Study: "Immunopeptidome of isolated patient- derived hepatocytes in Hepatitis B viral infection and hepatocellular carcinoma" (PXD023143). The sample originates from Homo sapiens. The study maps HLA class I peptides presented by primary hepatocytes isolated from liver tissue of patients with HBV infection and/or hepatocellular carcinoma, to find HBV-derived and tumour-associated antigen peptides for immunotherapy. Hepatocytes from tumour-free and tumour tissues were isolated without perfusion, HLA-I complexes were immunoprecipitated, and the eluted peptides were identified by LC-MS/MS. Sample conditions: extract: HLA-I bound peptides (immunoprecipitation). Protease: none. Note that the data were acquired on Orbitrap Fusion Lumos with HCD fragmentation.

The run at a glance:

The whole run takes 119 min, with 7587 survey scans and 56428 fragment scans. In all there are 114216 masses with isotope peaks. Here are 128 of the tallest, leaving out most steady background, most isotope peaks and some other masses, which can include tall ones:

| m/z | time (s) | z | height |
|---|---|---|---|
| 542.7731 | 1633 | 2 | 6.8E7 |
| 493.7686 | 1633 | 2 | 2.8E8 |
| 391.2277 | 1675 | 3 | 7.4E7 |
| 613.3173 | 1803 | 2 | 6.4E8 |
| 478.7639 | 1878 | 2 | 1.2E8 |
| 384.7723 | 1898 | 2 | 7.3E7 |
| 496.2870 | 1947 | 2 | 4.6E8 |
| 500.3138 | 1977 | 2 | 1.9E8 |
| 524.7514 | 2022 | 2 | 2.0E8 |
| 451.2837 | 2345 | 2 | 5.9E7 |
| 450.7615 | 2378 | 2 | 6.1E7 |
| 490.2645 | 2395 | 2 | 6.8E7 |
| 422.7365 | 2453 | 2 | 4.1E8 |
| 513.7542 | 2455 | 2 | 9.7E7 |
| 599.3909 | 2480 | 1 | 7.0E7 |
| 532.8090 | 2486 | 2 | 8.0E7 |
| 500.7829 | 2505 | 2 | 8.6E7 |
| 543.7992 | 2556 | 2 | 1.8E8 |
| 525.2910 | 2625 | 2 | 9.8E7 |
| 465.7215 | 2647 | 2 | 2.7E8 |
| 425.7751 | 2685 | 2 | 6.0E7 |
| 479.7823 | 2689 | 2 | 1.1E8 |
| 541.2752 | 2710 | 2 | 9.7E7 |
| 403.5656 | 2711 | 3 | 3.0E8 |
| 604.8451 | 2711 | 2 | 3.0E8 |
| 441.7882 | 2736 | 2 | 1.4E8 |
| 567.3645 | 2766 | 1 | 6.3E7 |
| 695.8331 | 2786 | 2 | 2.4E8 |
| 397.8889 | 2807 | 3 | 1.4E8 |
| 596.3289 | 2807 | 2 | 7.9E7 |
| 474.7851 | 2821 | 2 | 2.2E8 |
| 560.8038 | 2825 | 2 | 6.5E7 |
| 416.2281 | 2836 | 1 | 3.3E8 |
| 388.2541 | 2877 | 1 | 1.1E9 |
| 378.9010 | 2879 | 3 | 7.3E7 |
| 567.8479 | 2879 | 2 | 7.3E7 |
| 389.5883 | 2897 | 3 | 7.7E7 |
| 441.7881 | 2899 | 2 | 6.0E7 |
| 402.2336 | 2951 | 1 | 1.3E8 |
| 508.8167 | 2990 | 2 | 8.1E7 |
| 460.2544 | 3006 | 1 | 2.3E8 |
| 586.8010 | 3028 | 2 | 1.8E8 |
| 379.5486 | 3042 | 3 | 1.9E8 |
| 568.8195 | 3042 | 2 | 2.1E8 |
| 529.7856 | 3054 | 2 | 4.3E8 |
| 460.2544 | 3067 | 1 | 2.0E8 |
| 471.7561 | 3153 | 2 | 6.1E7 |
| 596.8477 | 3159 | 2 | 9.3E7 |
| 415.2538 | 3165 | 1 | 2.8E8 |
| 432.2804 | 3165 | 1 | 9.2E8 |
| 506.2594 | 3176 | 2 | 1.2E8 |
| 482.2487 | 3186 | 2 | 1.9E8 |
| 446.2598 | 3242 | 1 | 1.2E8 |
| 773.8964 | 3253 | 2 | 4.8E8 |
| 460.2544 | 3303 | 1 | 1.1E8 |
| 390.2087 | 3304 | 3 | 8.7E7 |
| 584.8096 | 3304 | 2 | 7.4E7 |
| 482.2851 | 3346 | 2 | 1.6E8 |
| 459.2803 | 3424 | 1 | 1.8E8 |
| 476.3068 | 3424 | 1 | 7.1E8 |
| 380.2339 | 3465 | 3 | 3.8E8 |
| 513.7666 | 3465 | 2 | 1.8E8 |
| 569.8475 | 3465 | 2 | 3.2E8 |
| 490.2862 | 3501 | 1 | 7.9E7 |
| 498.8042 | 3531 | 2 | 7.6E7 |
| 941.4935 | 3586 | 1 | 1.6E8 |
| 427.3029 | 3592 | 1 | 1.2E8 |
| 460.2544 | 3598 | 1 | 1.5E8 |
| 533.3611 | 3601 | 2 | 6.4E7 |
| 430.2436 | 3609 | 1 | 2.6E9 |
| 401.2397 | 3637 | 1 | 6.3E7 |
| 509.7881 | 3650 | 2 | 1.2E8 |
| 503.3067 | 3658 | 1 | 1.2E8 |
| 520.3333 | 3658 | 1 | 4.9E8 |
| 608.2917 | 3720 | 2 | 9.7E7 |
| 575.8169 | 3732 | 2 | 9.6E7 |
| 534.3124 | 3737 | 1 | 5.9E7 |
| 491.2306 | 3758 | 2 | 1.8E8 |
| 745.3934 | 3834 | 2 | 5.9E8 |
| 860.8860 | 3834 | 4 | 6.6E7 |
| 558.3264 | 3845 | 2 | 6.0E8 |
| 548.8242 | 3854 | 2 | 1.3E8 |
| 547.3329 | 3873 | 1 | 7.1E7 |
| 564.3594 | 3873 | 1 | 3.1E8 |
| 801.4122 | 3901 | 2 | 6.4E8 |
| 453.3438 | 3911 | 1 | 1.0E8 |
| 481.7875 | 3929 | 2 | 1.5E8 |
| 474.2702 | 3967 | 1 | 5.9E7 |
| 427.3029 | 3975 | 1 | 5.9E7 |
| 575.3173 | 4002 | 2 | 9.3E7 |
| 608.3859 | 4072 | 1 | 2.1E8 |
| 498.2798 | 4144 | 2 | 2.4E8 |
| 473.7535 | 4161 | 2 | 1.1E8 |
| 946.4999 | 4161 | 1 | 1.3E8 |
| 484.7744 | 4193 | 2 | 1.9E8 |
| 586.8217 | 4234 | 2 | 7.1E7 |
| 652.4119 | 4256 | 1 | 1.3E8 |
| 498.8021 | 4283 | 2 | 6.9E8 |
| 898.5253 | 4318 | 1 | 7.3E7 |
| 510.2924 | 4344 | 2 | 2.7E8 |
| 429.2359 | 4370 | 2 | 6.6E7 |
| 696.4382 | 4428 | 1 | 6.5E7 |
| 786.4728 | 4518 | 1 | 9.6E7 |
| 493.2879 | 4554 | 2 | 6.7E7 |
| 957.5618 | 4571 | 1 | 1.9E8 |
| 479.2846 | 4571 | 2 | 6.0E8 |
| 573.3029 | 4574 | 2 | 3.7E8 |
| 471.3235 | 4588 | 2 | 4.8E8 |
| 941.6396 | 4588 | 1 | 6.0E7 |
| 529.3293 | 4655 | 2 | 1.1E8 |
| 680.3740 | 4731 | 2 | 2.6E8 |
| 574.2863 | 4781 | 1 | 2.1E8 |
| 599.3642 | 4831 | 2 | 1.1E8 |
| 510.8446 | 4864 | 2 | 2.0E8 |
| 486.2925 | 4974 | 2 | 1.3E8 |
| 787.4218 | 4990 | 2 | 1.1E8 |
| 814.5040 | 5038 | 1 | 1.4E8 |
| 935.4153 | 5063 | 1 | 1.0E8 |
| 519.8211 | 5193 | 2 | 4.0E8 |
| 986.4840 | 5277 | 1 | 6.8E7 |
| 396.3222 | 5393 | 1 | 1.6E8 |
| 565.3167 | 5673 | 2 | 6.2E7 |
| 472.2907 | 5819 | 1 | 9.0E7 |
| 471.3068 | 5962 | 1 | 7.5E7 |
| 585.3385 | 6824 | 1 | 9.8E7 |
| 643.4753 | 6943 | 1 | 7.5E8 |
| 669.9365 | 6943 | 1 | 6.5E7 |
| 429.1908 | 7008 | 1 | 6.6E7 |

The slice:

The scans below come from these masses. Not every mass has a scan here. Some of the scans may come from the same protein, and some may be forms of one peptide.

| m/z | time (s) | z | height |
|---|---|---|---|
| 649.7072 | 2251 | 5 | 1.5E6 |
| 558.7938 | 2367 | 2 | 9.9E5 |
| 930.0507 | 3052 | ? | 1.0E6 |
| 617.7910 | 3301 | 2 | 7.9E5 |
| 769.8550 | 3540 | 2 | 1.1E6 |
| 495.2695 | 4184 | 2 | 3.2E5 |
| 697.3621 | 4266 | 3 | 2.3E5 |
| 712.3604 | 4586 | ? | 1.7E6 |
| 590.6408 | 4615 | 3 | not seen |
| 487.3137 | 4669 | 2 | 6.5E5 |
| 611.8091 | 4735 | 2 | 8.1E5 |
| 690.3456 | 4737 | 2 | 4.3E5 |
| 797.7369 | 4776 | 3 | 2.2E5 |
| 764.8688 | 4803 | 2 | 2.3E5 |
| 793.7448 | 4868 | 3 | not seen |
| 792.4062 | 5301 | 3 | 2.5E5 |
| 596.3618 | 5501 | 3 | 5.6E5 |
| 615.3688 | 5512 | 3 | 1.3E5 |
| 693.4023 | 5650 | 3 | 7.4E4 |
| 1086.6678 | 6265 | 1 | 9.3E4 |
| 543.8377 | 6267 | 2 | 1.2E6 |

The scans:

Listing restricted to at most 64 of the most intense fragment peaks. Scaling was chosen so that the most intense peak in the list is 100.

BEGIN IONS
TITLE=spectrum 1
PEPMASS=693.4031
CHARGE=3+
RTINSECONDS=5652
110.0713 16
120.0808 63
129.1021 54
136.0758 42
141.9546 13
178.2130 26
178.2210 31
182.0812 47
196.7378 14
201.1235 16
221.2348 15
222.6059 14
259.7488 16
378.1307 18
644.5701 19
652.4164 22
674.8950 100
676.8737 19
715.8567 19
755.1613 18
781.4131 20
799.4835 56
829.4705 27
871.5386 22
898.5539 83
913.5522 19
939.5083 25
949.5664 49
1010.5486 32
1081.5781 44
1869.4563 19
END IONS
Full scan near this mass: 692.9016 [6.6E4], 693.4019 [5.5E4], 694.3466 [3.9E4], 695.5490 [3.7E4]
Matched peaks:
182.0812  y1 +Y
939.5083  y8
1010.5486  y9 +A
1081.5781  y10 +A
652.4164  b6
799.4835  b7 +F
898.5539  b8 +V
913.5522  b17²⁺
120.0808  immonium F
136.0758  immonium Y
Putative IDs:
  (+42.01)-ALLRGVFVVAAKRTPFGAY [90%]
Protein: 3-ketoacyl-CoA thiolase, mitochondrial (ACAA2, P42765)

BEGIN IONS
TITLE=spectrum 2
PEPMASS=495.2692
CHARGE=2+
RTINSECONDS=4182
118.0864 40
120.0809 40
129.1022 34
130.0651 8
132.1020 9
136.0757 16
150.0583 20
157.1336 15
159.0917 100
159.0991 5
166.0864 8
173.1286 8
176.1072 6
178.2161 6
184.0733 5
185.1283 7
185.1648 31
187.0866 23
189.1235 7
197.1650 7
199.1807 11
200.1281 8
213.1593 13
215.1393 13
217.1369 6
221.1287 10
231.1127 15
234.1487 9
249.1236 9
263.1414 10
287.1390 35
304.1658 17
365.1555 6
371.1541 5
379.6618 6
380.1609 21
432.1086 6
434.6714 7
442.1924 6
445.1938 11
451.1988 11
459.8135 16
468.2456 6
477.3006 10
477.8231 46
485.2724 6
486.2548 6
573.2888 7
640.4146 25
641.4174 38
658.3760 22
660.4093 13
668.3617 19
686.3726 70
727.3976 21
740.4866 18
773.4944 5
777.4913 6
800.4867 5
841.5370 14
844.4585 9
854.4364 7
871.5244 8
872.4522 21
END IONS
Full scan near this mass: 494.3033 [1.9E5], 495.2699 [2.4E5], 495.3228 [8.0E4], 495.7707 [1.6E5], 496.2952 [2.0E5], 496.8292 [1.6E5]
Matched peaks:
118.0864  y1 +V
304.1658  y2 +W
486.2548  b4
573.2888  b5 +S
686.3726  b6 +L
872.4522  b7 +W
468.2456  b4-H2O
668.3617  b6-H2O
854.4364  b7-H2O
658.3760  a6
844.4585  a7
445.1938  internal-LEDS
159.0917  immonium W
Putative IDs:
  KLEDSLWV [99%]
Protein: 3-ketoacyl-CoA thiolase, mitochondrial (ACAA2, P42765)

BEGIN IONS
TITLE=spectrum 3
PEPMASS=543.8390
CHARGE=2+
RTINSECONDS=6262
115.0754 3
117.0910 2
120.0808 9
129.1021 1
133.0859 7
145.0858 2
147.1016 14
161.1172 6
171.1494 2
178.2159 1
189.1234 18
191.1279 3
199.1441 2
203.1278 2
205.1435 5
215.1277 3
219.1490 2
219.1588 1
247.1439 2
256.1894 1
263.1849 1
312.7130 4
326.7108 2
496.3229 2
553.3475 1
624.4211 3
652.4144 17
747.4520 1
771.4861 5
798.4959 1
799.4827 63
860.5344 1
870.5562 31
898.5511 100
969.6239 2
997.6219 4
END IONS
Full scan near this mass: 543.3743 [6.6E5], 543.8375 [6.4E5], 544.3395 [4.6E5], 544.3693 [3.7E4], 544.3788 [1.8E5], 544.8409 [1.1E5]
Compared with scan 1, this peptide measures about 991.52 Da lighter. The peaks in common include that scan's b6, b7 and b8.
Matched peaks:
189.1234  y2 +VA
747.4520  y7
860.5344  y8 +L
496.3229  b4
553.3475  b5 +G
652.4144  b6 +V
326.7108  b6²⁺
799.4827  b7 +F
898.5511  b8 +V
997.6219  b9 +V
199.1441  a2
624.4211  a6
771.4861  a7
870.5562  a8
969.6239  a9
219.1490  internal-VF-CO
247.1439  internal-VF
120.0808  immonium F
Putative IDs:
  (+42.01)-ALLRGVFVVA [99%]
Protein: 3-ketoacyl-CoA thiolase, mitochondrial (ACAA2, P42765)

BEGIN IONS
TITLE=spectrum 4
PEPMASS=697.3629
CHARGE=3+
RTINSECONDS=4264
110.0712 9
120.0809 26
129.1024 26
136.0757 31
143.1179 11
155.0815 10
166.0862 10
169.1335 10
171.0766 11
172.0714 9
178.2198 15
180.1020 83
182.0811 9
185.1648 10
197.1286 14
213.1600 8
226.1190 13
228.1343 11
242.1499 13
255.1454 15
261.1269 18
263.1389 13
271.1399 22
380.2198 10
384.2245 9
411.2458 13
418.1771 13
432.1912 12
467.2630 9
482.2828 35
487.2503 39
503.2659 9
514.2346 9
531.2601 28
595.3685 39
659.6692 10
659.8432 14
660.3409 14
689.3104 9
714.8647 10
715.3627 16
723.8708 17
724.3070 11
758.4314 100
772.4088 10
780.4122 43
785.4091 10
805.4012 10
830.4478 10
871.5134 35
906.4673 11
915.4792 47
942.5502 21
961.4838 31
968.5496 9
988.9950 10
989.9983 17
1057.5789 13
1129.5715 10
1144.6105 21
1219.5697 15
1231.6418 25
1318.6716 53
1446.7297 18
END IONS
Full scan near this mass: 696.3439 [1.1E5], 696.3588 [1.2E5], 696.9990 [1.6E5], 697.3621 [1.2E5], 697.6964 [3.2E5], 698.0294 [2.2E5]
Matched peaks:
255.1454  y2 +HV
411.2458  y3 +R
482.2828  y4 +A
595.3685  y5 +L
758.4314  y6 +Y
871.5134  y7 +I
942.5502  y8 +A
1057.5789  y9 +D
1144.6105  y10 +S
1231.6418  y11 +S
1318.6716  y12 +S
659.8432  y12²⁺
1446.7297  y13 +Q
723.8708  y13²⁺
780.4122  y14²⁺ +L
915.4792  y17²⁺ +GNV
988.9950  y18²⁺ +M(+15.99)
659.6692  y18³⁺
261.1269  b2 +IM(+15.99)
432.1912  b4 +GN
531.2601  b5 +V
772.4088  b7 +LQ
1219.5697  b12
714.8647  y13-H2O²⁺
715.3627  y13-NH3²⁺
906.4673  y17-H2O²⁺
197.1286  b2-CH4SO
467.2630  b5-CH4SO
514.2346  b5-NH3
503.2659  a5
172.0714  internal-GN
185.1648  internal-VL-CO
213.1600  internal-VL
242.1499  internal-LQ
271.1399  internal-GNV
384.2245  internal-GNVL
418.1771  internal-M(+15.99)GNV
110.0712  immonium H
136.0757  immonium Y
660.3409  y12²⁺+i
Putative IDs:
  IM(+15.99)GNVLQSSSDAIYLARHV [99%]
Protein: 3-ketoacyl-CoA thiolase, mitochondrial (ACAA2, P42765)

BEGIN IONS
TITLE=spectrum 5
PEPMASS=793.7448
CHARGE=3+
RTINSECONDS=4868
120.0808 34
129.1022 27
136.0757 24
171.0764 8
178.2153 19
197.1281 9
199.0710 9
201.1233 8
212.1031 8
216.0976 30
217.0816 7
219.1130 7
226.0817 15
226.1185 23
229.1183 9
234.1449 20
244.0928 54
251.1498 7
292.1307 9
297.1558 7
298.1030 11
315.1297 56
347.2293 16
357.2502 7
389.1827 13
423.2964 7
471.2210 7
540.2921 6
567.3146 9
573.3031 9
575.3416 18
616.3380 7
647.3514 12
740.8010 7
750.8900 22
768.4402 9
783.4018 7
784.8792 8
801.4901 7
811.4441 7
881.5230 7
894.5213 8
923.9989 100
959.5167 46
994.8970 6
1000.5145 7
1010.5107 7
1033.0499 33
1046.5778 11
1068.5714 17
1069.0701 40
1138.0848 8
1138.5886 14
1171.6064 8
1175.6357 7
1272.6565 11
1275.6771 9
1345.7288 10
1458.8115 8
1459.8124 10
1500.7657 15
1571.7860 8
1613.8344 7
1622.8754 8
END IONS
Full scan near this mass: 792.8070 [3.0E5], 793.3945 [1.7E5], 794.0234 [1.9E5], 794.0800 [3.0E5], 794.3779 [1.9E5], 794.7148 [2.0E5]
Matched peaks:
234.1449  y2 +SK
347.2293  y3 +I
575.3416  y5 +LD
1046.5778  y9
1175.6357  y10 +E
1345.7288  y12 +AV
1458.8115  y13 +L
811.4441  y14²⁺ +Y
923.9989  y16²⁺ +PQ
959.5167  y17²⁺ +A
1033.0499  y18²⁺ +F
1068.5714  y19²⁺ +A
244.0928  b2 +NE
315.1297  b3 +A
129.1022  y1-H2O
226.0817  b2-H2O
298.1030  b3-NH3
216.0976  a2
201.1233  internal-SL
219.1130  internal-AF
226.1185  internal-PQ
229.1183  internal-VE
292.1307  internal-QY
297.1558  internal-APQ
389.1827  internal-PQY
573.3031  internal-PQYLA
120.0808  immonium F
136.0757  immonium Y
1069.0701  y19²⁺+i
1459.8124  y13+i
Putative IDs:
  NEAFAPQYLAVERSLDLDISK [99%]
Protein: 3-ketoacyl-CoA thiolase, mitochondrial (ACAA2, P42765)

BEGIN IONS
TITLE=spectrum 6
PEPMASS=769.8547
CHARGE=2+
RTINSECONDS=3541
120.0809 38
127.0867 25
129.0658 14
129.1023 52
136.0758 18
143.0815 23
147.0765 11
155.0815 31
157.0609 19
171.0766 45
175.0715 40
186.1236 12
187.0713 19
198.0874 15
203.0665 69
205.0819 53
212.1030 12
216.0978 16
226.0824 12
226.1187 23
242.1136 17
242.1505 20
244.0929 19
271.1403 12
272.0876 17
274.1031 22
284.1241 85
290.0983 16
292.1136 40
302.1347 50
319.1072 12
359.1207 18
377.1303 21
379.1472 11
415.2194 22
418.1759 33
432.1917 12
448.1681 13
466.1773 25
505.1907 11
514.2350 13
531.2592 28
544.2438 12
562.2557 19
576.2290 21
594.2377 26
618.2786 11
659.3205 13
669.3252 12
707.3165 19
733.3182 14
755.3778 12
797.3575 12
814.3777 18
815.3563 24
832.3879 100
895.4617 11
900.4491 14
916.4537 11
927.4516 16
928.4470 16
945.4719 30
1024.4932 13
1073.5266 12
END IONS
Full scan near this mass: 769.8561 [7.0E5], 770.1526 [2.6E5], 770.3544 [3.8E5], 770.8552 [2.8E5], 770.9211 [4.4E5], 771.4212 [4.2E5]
Matched peaks:
205.0819  y2 +DA
292.1136  y3 +S
379.1472  y4 +S
466.1773  y5 +S
594.2377  y6 +Q
707.3165  y7 +L
203.0665  b2 +DS
302.1347  b3 +V
415.2194  b4 +I
562.2557  b5 +M(+15.99)
733.3182  b7 +GN
832.3879  b8 +V
945.4719  b9 +L
1073.5266  b10 +Q
187.0713  y2-H2O
274.1031  y3-H2O
448.1681  y5-H2O
576.2290  y6-H2O
284.1241  b3-H2O
544.2438  b5-H2O
669.3252  b7-CH4SO
814.3777  b8-H2O
815.3563  b8-NH3
928.4470  b9-NH3
175.0715  a2
198.0874  internal-QS-H2O
216.0978  internal-QS
242.1505  internal-LQ
271.1403  internal-GNV
272.0876  internal-SSD-H2O
290.0983  internal-SSD
319.1072  internal-M(+15.99)GN
377.1303  internal-SSSD
418.1759  internal-M(+15.99)GNV
432.1917  internal-IM(+15.99)GN
Putative IDs:
  DSVIM(+15.99)GNVLQSSSDA [99%]
Protein: 3-ketoacyl-CoA thiolase, mitochondrial (ACAA2, P42765)

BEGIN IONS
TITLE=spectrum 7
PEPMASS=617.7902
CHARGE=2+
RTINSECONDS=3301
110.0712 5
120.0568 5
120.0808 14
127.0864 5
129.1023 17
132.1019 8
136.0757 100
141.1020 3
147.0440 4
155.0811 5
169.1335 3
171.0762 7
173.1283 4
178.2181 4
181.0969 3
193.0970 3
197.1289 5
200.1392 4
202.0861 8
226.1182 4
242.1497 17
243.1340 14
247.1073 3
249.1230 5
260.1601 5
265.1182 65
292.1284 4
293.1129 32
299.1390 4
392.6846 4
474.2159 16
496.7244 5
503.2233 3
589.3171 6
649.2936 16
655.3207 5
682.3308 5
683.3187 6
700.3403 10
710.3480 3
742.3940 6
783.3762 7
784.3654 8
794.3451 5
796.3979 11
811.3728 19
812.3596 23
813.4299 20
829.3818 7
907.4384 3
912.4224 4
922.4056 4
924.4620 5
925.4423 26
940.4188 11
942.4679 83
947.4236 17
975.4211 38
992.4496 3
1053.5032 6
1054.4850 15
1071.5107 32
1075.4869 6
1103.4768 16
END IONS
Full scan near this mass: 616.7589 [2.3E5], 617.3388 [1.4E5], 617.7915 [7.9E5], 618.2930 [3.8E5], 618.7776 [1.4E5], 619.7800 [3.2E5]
Matched peaks:
132.1019  y1 +L
260.1601  y2 +Q
742.3940  y5 +RYY
813.4299  y6 +A
942.4679  y7 +E
1071.5107  y8 +E
293.1129  b2 +YE
649.2936  b5 +EAR
812.3596  b6 +Y
975.4211  b7 +Y
1103.4768  b8 +Q
242.1497  y2-H2O
243.1340  y2-NH3
796.3979  y6-NH3
924.4620  y7-H2O
925.4423  y7-NH3
1053.5032  y8-H2O
1054.4850  y8-NH3
794.3451  b6-H2O
265.1182  a2
784.3654  a6
947.4236  a7
1075.4869  a8
292.1284  internal-YQ
136.0757  immonium Y
Putative IDs:
  YEEARYYQL [99%]
Protein: BTB/POZ domain-containing protein KCTD15 (KCTD15, Q96SI1)

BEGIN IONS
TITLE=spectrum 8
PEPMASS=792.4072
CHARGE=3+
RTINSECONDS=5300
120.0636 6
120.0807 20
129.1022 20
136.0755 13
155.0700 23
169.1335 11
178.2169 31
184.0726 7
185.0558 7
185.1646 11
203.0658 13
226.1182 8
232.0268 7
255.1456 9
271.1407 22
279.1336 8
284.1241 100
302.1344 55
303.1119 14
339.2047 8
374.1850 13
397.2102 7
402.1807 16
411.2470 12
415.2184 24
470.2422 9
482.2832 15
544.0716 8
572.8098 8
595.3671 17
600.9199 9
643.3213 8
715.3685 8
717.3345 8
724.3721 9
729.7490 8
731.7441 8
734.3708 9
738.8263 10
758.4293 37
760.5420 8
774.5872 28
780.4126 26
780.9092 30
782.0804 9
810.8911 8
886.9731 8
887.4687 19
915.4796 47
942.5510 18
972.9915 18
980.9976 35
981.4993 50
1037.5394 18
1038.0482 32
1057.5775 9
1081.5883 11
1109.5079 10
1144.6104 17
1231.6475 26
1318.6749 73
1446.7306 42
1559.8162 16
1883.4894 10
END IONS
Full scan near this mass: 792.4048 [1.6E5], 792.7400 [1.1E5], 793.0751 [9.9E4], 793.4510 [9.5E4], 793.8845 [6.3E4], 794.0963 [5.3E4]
Relative to scan 4, this peptide measures about 285.13 Da heavier. The peaks in common include that scan's y8, y9, y10, y11, y12, y13, y14²⁺ and y17²⁺.
Matched peaks:
255.1456  y2 +HV
411.2470  y3 +R
482.2832  y4 +A
595.3671  y5 +L
758.4293  y6 +Y
942.5510  y8 +AI
1057.5775  y9 +D
1144.6104  y10 +S
572.8098  y10²⁺
1231.6475  y11 +S
1318.6749  y12 +S
1446.7306  y13 +Q
1559.8162  y14 +L
780.4126  y14²⁺
886.9731  y16²⁺ +NV
915.4796  y17²⁺ +G
980.9976  y18²⁺ +M
1037.5394  y19²⁺ +I
203.0658  b2 +DS
302.1344  b3 +V
415.2184  b4 +I
185.0558  b2-H2O
284.1241  b3-H2O
397.2102  b4-H2O
271.1407  internal-GNV
303.1119  internal-MGN
402.1807  internal-MGNV
136.0755  immonium Y
780.9092  y14²⁺+i
981.4993  y18²⁺+i
1038.0482  y19²⁺+i
Putative IDs:
  DSVIMGNVLQSSSDAIYLARHV [99%]
Protein: 3-ketoacyl-CoA thiolase, mitochondrial (ACAA2, P42765)

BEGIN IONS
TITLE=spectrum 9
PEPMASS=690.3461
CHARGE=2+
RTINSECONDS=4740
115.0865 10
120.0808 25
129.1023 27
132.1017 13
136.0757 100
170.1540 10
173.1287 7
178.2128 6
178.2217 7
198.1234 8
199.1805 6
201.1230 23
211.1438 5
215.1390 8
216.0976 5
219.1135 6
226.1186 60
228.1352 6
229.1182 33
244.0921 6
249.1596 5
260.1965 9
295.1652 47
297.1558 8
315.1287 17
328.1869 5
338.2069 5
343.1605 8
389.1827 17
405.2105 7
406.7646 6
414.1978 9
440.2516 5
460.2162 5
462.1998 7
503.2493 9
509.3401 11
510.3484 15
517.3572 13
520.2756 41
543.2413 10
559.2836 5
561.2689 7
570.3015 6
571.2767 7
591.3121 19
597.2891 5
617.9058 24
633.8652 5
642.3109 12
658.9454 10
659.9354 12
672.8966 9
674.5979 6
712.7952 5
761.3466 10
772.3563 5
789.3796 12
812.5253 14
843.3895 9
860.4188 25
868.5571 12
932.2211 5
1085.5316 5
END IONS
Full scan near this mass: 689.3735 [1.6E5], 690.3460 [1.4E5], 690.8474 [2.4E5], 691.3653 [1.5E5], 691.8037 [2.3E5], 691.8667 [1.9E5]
Matched peaks:
132.1017  y1 +L
295.1652  y2 +Y
520.2756  y4 +PQ
591.3121  y5 +A
229.1182  b2 +VE
328.1869  b3 +V
571.2767  b5 +NE
642.3109  b6 +A
789.3796  b7 +F
860.4188  b8 +A
1085.5316  b10 +PQ
405.2105  y3-H2O
503.2493  y4-NH3
772.3563  b7-NH3
843.3895  b8-NH3
201.1230  a2
198.1234  internal-PQ-CO
216.0976  internal-NE-CO
219.1135  internal-AF
226.1186  internal-PQ
244.0921  internal-NE
297.1558  internal-APQ
315.1287  internal-NEA
343.1605  internal-EVN
389.1827  internal-PQY
414.1978  internal-VNEA
460.2162  internal-APQY
462.1998  internal-NEAF
120.0808  immonium F
136.0757  immonium Y
Putative IDs:
  VEVNEAFAPQYL [99%]
Protein: 3-ketoacyl-CoA thiolase, mitochondrial (ACAA2, P42765)

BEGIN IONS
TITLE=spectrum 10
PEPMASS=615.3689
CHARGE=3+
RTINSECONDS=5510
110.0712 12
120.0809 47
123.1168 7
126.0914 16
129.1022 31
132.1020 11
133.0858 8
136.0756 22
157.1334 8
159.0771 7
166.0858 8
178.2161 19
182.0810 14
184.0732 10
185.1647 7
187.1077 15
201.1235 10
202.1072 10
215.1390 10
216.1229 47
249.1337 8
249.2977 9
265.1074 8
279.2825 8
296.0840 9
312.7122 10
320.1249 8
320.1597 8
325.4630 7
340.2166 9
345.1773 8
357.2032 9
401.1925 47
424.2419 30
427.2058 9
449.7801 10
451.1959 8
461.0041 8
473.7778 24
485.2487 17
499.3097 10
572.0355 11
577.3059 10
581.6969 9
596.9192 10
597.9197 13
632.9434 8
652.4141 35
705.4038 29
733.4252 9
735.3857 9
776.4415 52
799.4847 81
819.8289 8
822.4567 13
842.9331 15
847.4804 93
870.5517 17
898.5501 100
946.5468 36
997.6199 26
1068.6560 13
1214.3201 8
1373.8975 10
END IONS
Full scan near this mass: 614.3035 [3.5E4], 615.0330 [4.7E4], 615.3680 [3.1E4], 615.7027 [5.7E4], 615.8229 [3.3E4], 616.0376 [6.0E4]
Against scan 1, this peptide measures about 234.10 Da lighter. Recurring here: that scan's b6, b7 and b8. Shifted by that mass: that scan's y8 to 705.4038 (y6 here), y9 to 776.4415 (y7 here), y10 to 847.4804 (y8 here).
Matched peaks:
320.1597  y3 +PFG
577.3059  y5 +RT
705.4038  y6 +K
776.4415  y7 +A
847.4804  y8 +A
424.2419  y8²⁺
946.5468  y9 +V
473.7778  y9²⁺
652.4141  b6
799.4847  b7 +F
898.5501  b8 +V
449.7801  b8²⁺
997.6199  b9 +V
499.3097  b9²⁺
1068.6560  b10 +A
870.5517  a8
120.0809  immonium F
Putative IDs:
  (+42.01)-ALLRGVFVVAAKRTPFG [99%]
Protein: 3-ketoacyl-CoA thiolase, mitochondrial (ACAA2, P42765)

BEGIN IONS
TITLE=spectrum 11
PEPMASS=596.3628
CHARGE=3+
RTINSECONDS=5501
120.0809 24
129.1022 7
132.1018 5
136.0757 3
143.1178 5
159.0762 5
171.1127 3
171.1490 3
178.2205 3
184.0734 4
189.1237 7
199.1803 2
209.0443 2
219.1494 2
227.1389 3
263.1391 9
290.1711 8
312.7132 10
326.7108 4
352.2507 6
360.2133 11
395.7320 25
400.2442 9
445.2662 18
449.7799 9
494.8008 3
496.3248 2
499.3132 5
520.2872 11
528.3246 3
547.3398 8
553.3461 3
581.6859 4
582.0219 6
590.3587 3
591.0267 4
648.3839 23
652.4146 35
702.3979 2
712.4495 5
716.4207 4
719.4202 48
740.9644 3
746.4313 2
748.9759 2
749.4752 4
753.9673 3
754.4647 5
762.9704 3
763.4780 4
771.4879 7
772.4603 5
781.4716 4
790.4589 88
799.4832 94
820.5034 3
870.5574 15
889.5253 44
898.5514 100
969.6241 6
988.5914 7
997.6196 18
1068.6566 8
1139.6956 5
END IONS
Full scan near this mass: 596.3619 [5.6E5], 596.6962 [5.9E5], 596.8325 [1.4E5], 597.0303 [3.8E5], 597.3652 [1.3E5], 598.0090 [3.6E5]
Against scan 10, the neutral mass is about 57.02 Da lighter. The peaks in common include that scan's b6, b7, b8, b8²⁺, b9, b9²⁺ and b10. Moved by the same mass: that scan's y3 to 263.1391 (y2 here), y5 to 520.2872 (y4 here), y6 to 648.3839 (y5 here), y7 to 719.4202 (y6 here), y8 to 790.4589 (y7 here).
Matched peaks:
263.1391  y2 +PF
520.2872  y4 +RT
648.3839  y5 +K
719.4202  y6 +A
360.2133  y6²⁺
790.4589  y7 +A
395.7320  y7²⁺
889.5253  y8 +V
445.2662  y8²⁺
988.5914  y9 +V
494.8008  y9²⁺
227.1389  b2 +(+42.01)-AL
496.3248  b4 +LR
553.3461  b5 +G
652.4146  b6 +V
326.7108  b6²⁺
799.4832  b7 +F
400.2442  b7²⁺
898.5514  b8 +V
449.7799  b8²⁺
997.6196  b9 +V
499.3132  b9²⁺
1068.6566  b10 +A
1139.6956  b11 +A
712.4495  b13²⁺ +KR
762.9704  b14²⁺ +T
702.3979  y6-NH3
781.4716  b7-H2O
753.9673  b14-H2O²⁺
754.4647  b14-NH3²⁺
771.4879  a7
870.5574  a8
969.6241  a9
590.3587  parent-H2O³⁺
143.1178  internal-VA-CO
171.1127  internal-VA
120.0809  immonium F
763.4780  b14²⁺+i
Putative IDs:
  (+42.01)-ALLRGVFVVAAKRTPF [99%]
Protein: 3-ketoacyl-CoA thiolase, mitochondrial (ACAA2, P42765)

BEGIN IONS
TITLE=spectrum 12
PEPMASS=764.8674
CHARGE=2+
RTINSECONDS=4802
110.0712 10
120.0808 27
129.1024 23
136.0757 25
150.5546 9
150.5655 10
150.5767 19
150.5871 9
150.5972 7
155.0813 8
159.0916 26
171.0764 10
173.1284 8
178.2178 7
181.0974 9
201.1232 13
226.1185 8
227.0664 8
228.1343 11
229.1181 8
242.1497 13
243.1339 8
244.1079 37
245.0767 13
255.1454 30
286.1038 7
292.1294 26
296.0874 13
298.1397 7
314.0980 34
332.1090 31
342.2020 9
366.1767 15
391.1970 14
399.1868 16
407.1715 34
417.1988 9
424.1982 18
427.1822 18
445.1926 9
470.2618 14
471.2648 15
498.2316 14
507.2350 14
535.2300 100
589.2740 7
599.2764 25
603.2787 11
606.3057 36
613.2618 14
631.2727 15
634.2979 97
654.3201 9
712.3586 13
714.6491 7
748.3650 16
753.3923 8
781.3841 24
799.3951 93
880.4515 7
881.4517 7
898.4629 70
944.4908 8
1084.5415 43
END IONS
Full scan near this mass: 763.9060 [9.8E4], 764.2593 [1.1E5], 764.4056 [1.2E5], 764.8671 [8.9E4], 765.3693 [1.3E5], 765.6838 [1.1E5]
Matched peaks:
255.1454  y2 +HV
498.2316  y4 +DQ
599.2764  y5 +T
712.3586  y6 +L
799.3951  y7 +S
898.4629  y8 +V
1084.5415  y9 +W
245.0767  b2 +ED
332.1090  b3 +S
445.1926  b4 +L
631.2727  b5 +W
366.1767  y3-NH3
781.3841  y7-H2O
391.1970  y7-H2O²⁺
880.4515  y8-H2O
227.0664  b2-H2O
314.0980  b3-H2O
427.1822  b4-H2O
613.2618  b5-H2O
417.1988  a4
603.2787  a5
173.1284  internal-SL-CO
201.1232  internal-SL
110.0712  immonium H
159.0916  immonium W
881.4517  y8-H2O+i
Putative IDs:
  EDSLWVSLTDQHV [99%]
Protein: 3-ketoacyl-CoA thiolase, mitochondrial (ACAA2, P42765)

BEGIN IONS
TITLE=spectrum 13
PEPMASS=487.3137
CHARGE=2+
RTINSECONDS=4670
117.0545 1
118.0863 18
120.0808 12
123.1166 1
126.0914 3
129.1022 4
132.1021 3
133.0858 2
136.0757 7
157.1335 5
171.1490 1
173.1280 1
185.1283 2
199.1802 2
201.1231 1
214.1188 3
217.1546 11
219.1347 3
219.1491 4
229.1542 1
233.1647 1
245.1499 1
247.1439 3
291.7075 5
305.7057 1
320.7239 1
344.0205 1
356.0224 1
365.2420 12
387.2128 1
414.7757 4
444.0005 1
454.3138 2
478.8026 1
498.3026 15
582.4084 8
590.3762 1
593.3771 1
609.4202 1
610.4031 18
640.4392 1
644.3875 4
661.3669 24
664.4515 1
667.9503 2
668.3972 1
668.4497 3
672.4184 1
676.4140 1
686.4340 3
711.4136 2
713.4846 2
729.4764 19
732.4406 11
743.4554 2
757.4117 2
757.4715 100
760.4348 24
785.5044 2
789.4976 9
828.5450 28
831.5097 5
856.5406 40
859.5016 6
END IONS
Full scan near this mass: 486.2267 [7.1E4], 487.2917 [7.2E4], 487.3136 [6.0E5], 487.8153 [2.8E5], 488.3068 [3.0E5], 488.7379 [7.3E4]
Matched peaks:
118.0863  y1 +V
217.1546  y2 +V
676.4140  y6
789.4976  y7 +L
185.1283  b2 +AL
454.3138  b4 +LR
610.4031  b6 +GV
305.7057  b6²⁺
757.4715  b7 +F
856.5406  b8 +V
219.1491  b4-NH3²⁺
593.3771  b6-NH3
157.1335  a2
582.4084  a6
729.4764  a7
828.5450  a8
478.8026  parent-NH3²⁺
247.1439  internal-VF
120.0808  immonium F
Putative IDs:
  ALLRGVFVV [99%]
Protein: 3-ketoacyl-CoA thiolase, mitochondrial (ACAA2, P42765)

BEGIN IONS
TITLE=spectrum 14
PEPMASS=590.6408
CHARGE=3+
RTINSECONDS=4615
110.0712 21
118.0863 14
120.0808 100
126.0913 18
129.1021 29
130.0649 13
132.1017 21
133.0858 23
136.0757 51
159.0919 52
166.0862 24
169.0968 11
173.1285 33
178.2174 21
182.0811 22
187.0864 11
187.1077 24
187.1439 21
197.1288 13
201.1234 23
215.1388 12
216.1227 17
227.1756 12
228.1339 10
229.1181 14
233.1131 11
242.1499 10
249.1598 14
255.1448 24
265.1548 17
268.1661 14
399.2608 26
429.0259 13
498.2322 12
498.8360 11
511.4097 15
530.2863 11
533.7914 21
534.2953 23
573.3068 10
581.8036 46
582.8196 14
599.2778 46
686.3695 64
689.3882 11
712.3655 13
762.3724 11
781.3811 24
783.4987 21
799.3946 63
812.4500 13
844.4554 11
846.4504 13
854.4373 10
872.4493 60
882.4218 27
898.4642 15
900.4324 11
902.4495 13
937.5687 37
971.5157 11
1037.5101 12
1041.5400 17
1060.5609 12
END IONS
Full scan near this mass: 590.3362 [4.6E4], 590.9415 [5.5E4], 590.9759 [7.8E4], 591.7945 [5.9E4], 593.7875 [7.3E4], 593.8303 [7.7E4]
Relative to scan 12, this peptide measures about 241.18 Da heavier. The peaks in common include scan 12's y2, y4, y5, y6, y7 and y8. Moved by the same mass: that scan's b4 to 686.3695 (b6 here), b5 to 872.4493 (b7 here).
Matched peaks:
118.0863  y1 +V
255.1448  y2 +H
498.2322  y4 +DQ
599.2778  y5 +T
712.3655  y6 +L
799.3946  y7 +S
898.4642  y8 +V
686.3695  b6
872.4493  b7 +W
971.5157  b8 +V
781.3811  y7-H2O
854.4373  b7-H2O
844.4554  a7
110.0712  immonium H
159.0919  immonium W
Putative IDs:
  KLEDSLWVSLTDQHV [99%]
Protein: 3-ketoacyl-CoA thiolase, mitochondrial (ACAA2, P42765)

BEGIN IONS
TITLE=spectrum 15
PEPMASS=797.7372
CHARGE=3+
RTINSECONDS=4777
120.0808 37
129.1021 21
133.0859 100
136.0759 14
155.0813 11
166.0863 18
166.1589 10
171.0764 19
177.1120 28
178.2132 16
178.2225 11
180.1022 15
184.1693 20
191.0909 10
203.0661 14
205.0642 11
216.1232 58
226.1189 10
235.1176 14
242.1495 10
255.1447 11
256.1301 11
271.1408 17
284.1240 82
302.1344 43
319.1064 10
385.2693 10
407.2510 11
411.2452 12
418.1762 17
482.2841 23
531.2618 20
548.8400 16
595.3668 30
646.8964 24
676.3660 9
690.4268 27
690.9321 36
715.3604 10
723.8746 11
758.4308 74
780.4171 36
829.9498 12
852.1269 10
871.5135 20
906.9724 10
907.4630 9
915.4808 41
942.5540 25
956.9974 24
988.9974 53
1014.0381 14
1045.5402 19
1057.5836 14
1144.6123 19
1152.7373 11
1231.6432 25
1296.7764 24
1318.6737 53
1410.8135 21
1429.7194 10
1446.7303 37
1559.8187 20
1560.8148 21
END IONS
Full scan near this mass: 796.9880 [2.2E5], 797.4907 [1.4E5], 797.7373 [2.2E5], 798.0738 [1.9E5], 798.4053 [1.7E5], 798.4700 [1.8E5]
Against scan 8, this peptide measures about 15.99 Da heavier. Recurring here: scan 8's y9, y10, y11, y12, y13, y14, y14²⁺ and y17²⁺. Moved by the same mass, divided by the ion's charge: that scan's y18²⁺ to 988.9974, y19²⁺ to 1045.5402.
Matched peaks:
255.1447  y2 +HV
411.2452  y3 +R
482.2841  y4 +A
595.3668  y5 +L
758.4308  y6 +Y
871.5135  y7 +I
942.5540  y8 +A
1057.5836  y9 +D
1144.6123  y10 +S
1231.6432  y11 +S
1318.6737  y12 +S
1446.7303  y13 +Q
723.8746  y13²⁺
1559.8187  y14 +L
780.4171  y14²⁺
829.9498  y15²⁺ +V
915.4808  y17²⁺ +GN
988.9974  y18²⁺ +M(+15.99)
1045.5402  y19²⁺ +I
203.0661  b2 +DS
302.1344  b3 +V
1429.7194  y13-NH3
715.3604  y13-NH3²⁺
906.9724  y17-NH3²⁺
956.9974  y18-CH4SO²⁺
284.1240  b3-H2O
205.0642  internal-M(+15.99)G
242.1495  internal-LQ
271.1408  internal-GNV
319.1064  internal-M(+15.99)GN
418.1762  internal-M(+15.99)GNV
136.0759  immonium Y
1560.8148  y14+i
Putative IDs:
  DSVIM(+15.99)GNVLQSSSDAIYLARHV [99%]
Protein: 3-ketoacyl-CoA thiolase, mitochondrial (ACAA2, P42765)

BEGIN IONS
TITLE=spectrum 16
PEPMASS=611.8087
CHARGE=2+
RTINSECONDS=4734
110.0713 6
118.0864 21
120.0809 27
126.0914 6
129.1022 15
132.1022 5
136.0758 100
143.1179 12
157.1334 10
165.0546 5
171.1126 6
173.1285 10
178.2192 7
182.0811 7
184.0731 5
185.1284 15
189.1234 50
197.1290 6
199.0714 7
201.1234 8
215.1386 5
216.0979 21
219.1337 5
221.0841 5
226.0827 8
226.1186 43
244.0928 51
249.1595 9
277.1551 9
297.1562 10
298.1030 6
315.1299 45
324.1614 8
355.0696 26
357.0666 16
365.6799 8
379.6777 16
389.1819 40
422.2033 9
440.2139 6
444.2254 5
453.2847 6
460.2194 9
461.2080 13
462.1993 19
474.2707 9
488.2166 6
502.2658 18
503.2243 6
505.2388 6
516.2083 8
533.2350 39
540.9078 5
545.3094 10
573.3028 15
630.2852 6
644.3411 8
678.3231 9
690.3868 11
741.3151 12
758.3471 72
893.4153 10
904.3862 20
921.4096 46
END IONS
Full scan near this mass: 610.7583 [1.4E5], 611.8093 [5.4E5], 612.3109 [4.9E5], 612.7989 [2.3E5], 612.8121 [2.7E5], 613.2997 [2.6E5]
Against scan 5, the neutral mass is about 1156.61 Da lighter. Shared peaks include that scan's b2 and b3. Shifted by that mass: that scan's y12 to 189.1234 (y2 here).
Matched peaks:
118.0864  y1 +V
189.1234  y2 +A
690.3868  y6
244.0928  b2 +NE
315.1299  b3 +A
462.1993  b4 +F
533.2350  b5 +A
630.2852  b6 +P
758.3471  b7 +Q
921.4096  b8 +Y
171.1126  y2-H2O
226.0827  b2-H2O
298.1030  b3-NH3
516.2083  b5-NH3
741.3151  b7-NH3
904.3862  b8-NH3
216.0979  a2
505.2388  a5
893.4153  a8
157.1334  internal-LA-CO
185.1284  internal-LA
226.1186  internal-PQ
249.1595  internal-YL-CO
277.1551  internal-YL
297.1562  internal-APQ
389.1819  internal-PQY
444.2254  internal-FAPQ
460.2194  internal-APQY
502.2658  internal-PQYL
573.3028  internal-PQYLA
120.0809  immonium F
136.0758  immonium Y
Putative IDs:
  NEAFAPQYLAV [99%]
Protein: 3-ketoacyl-CoA thiolase, mitochondrial (ACAA2, P42765)

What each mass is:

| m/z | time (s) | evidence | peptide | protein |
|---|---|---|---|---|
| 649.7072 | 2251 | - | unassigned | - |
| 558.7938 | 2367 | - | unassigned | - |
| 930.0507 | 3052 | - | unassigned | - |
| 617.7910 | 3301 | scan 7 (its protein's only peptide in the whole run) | YEEARYYQL | KCTD15 (rests on one peptide) |
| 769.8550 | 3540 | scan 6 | DSVIM(+15.99)GNVLQSSSDA | ACAA2 |
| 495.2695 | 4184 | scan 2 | KLEDSLWV | ACAA2 |
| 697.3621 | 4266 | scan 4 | IM(+15.99)GNVLQSSSDAIYLARHV | ACAA2 |
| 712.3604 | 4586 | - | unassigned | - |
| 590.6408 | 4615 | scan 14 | KLEDSLWVSLTDQHV | ACAA2 |
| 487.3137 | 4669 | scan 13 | ALLRGVFVV | ACAA2 |
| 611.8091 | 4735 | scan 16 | NEAFAPQYLAV | ACAA2 |
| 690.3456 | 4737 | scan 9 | VEVNEAFAPQYL | ACAA2 |
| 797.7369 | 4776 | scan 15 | DSVIM(+15.99)GNVLQSSSDAIYLARHV | ACAA2 |
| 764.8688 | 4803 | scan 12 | EDSLWVSLTDQHV | ACAA2 |
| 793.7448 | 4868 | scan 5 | NEAFAPQYLAVERSLDLDISK | ACAA2 |
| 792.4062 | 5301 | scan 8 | DSVIMGNVLQSSSDAIYLARHV | ACAA2 |
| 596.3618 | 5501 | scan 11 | (+42.01)-ALLRGVFVVAAKRTPF | ACAA2 |
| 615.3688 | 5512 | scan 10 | (+42.01)-ALLRGVFVVAAKRTPFG | ACAA2 |
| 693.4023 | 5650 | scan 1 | (+42.01)-ALLRGVFVVAAKRTPFGAY | ACAA2 |
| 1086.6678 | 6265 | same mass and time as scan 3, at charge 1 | (+42.01)-ALLRGVFVVA | ACAA2 |
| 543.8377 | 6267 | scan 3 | (+42.01)-ALLRGVFVVA | ACAA2 |

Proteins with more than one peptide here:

- Scans 1, 2, 3, 4, 5, 6, 8, 9, 10, 11, 12, 13, 14, 15 and 16: 14 peptides of 3-ketoacyl-CoA thiolase, mitochondrial (ACAA2, P42765). These scans cover residues 2-20, 52-73, 143-157 and 317-340 of its 397 residues.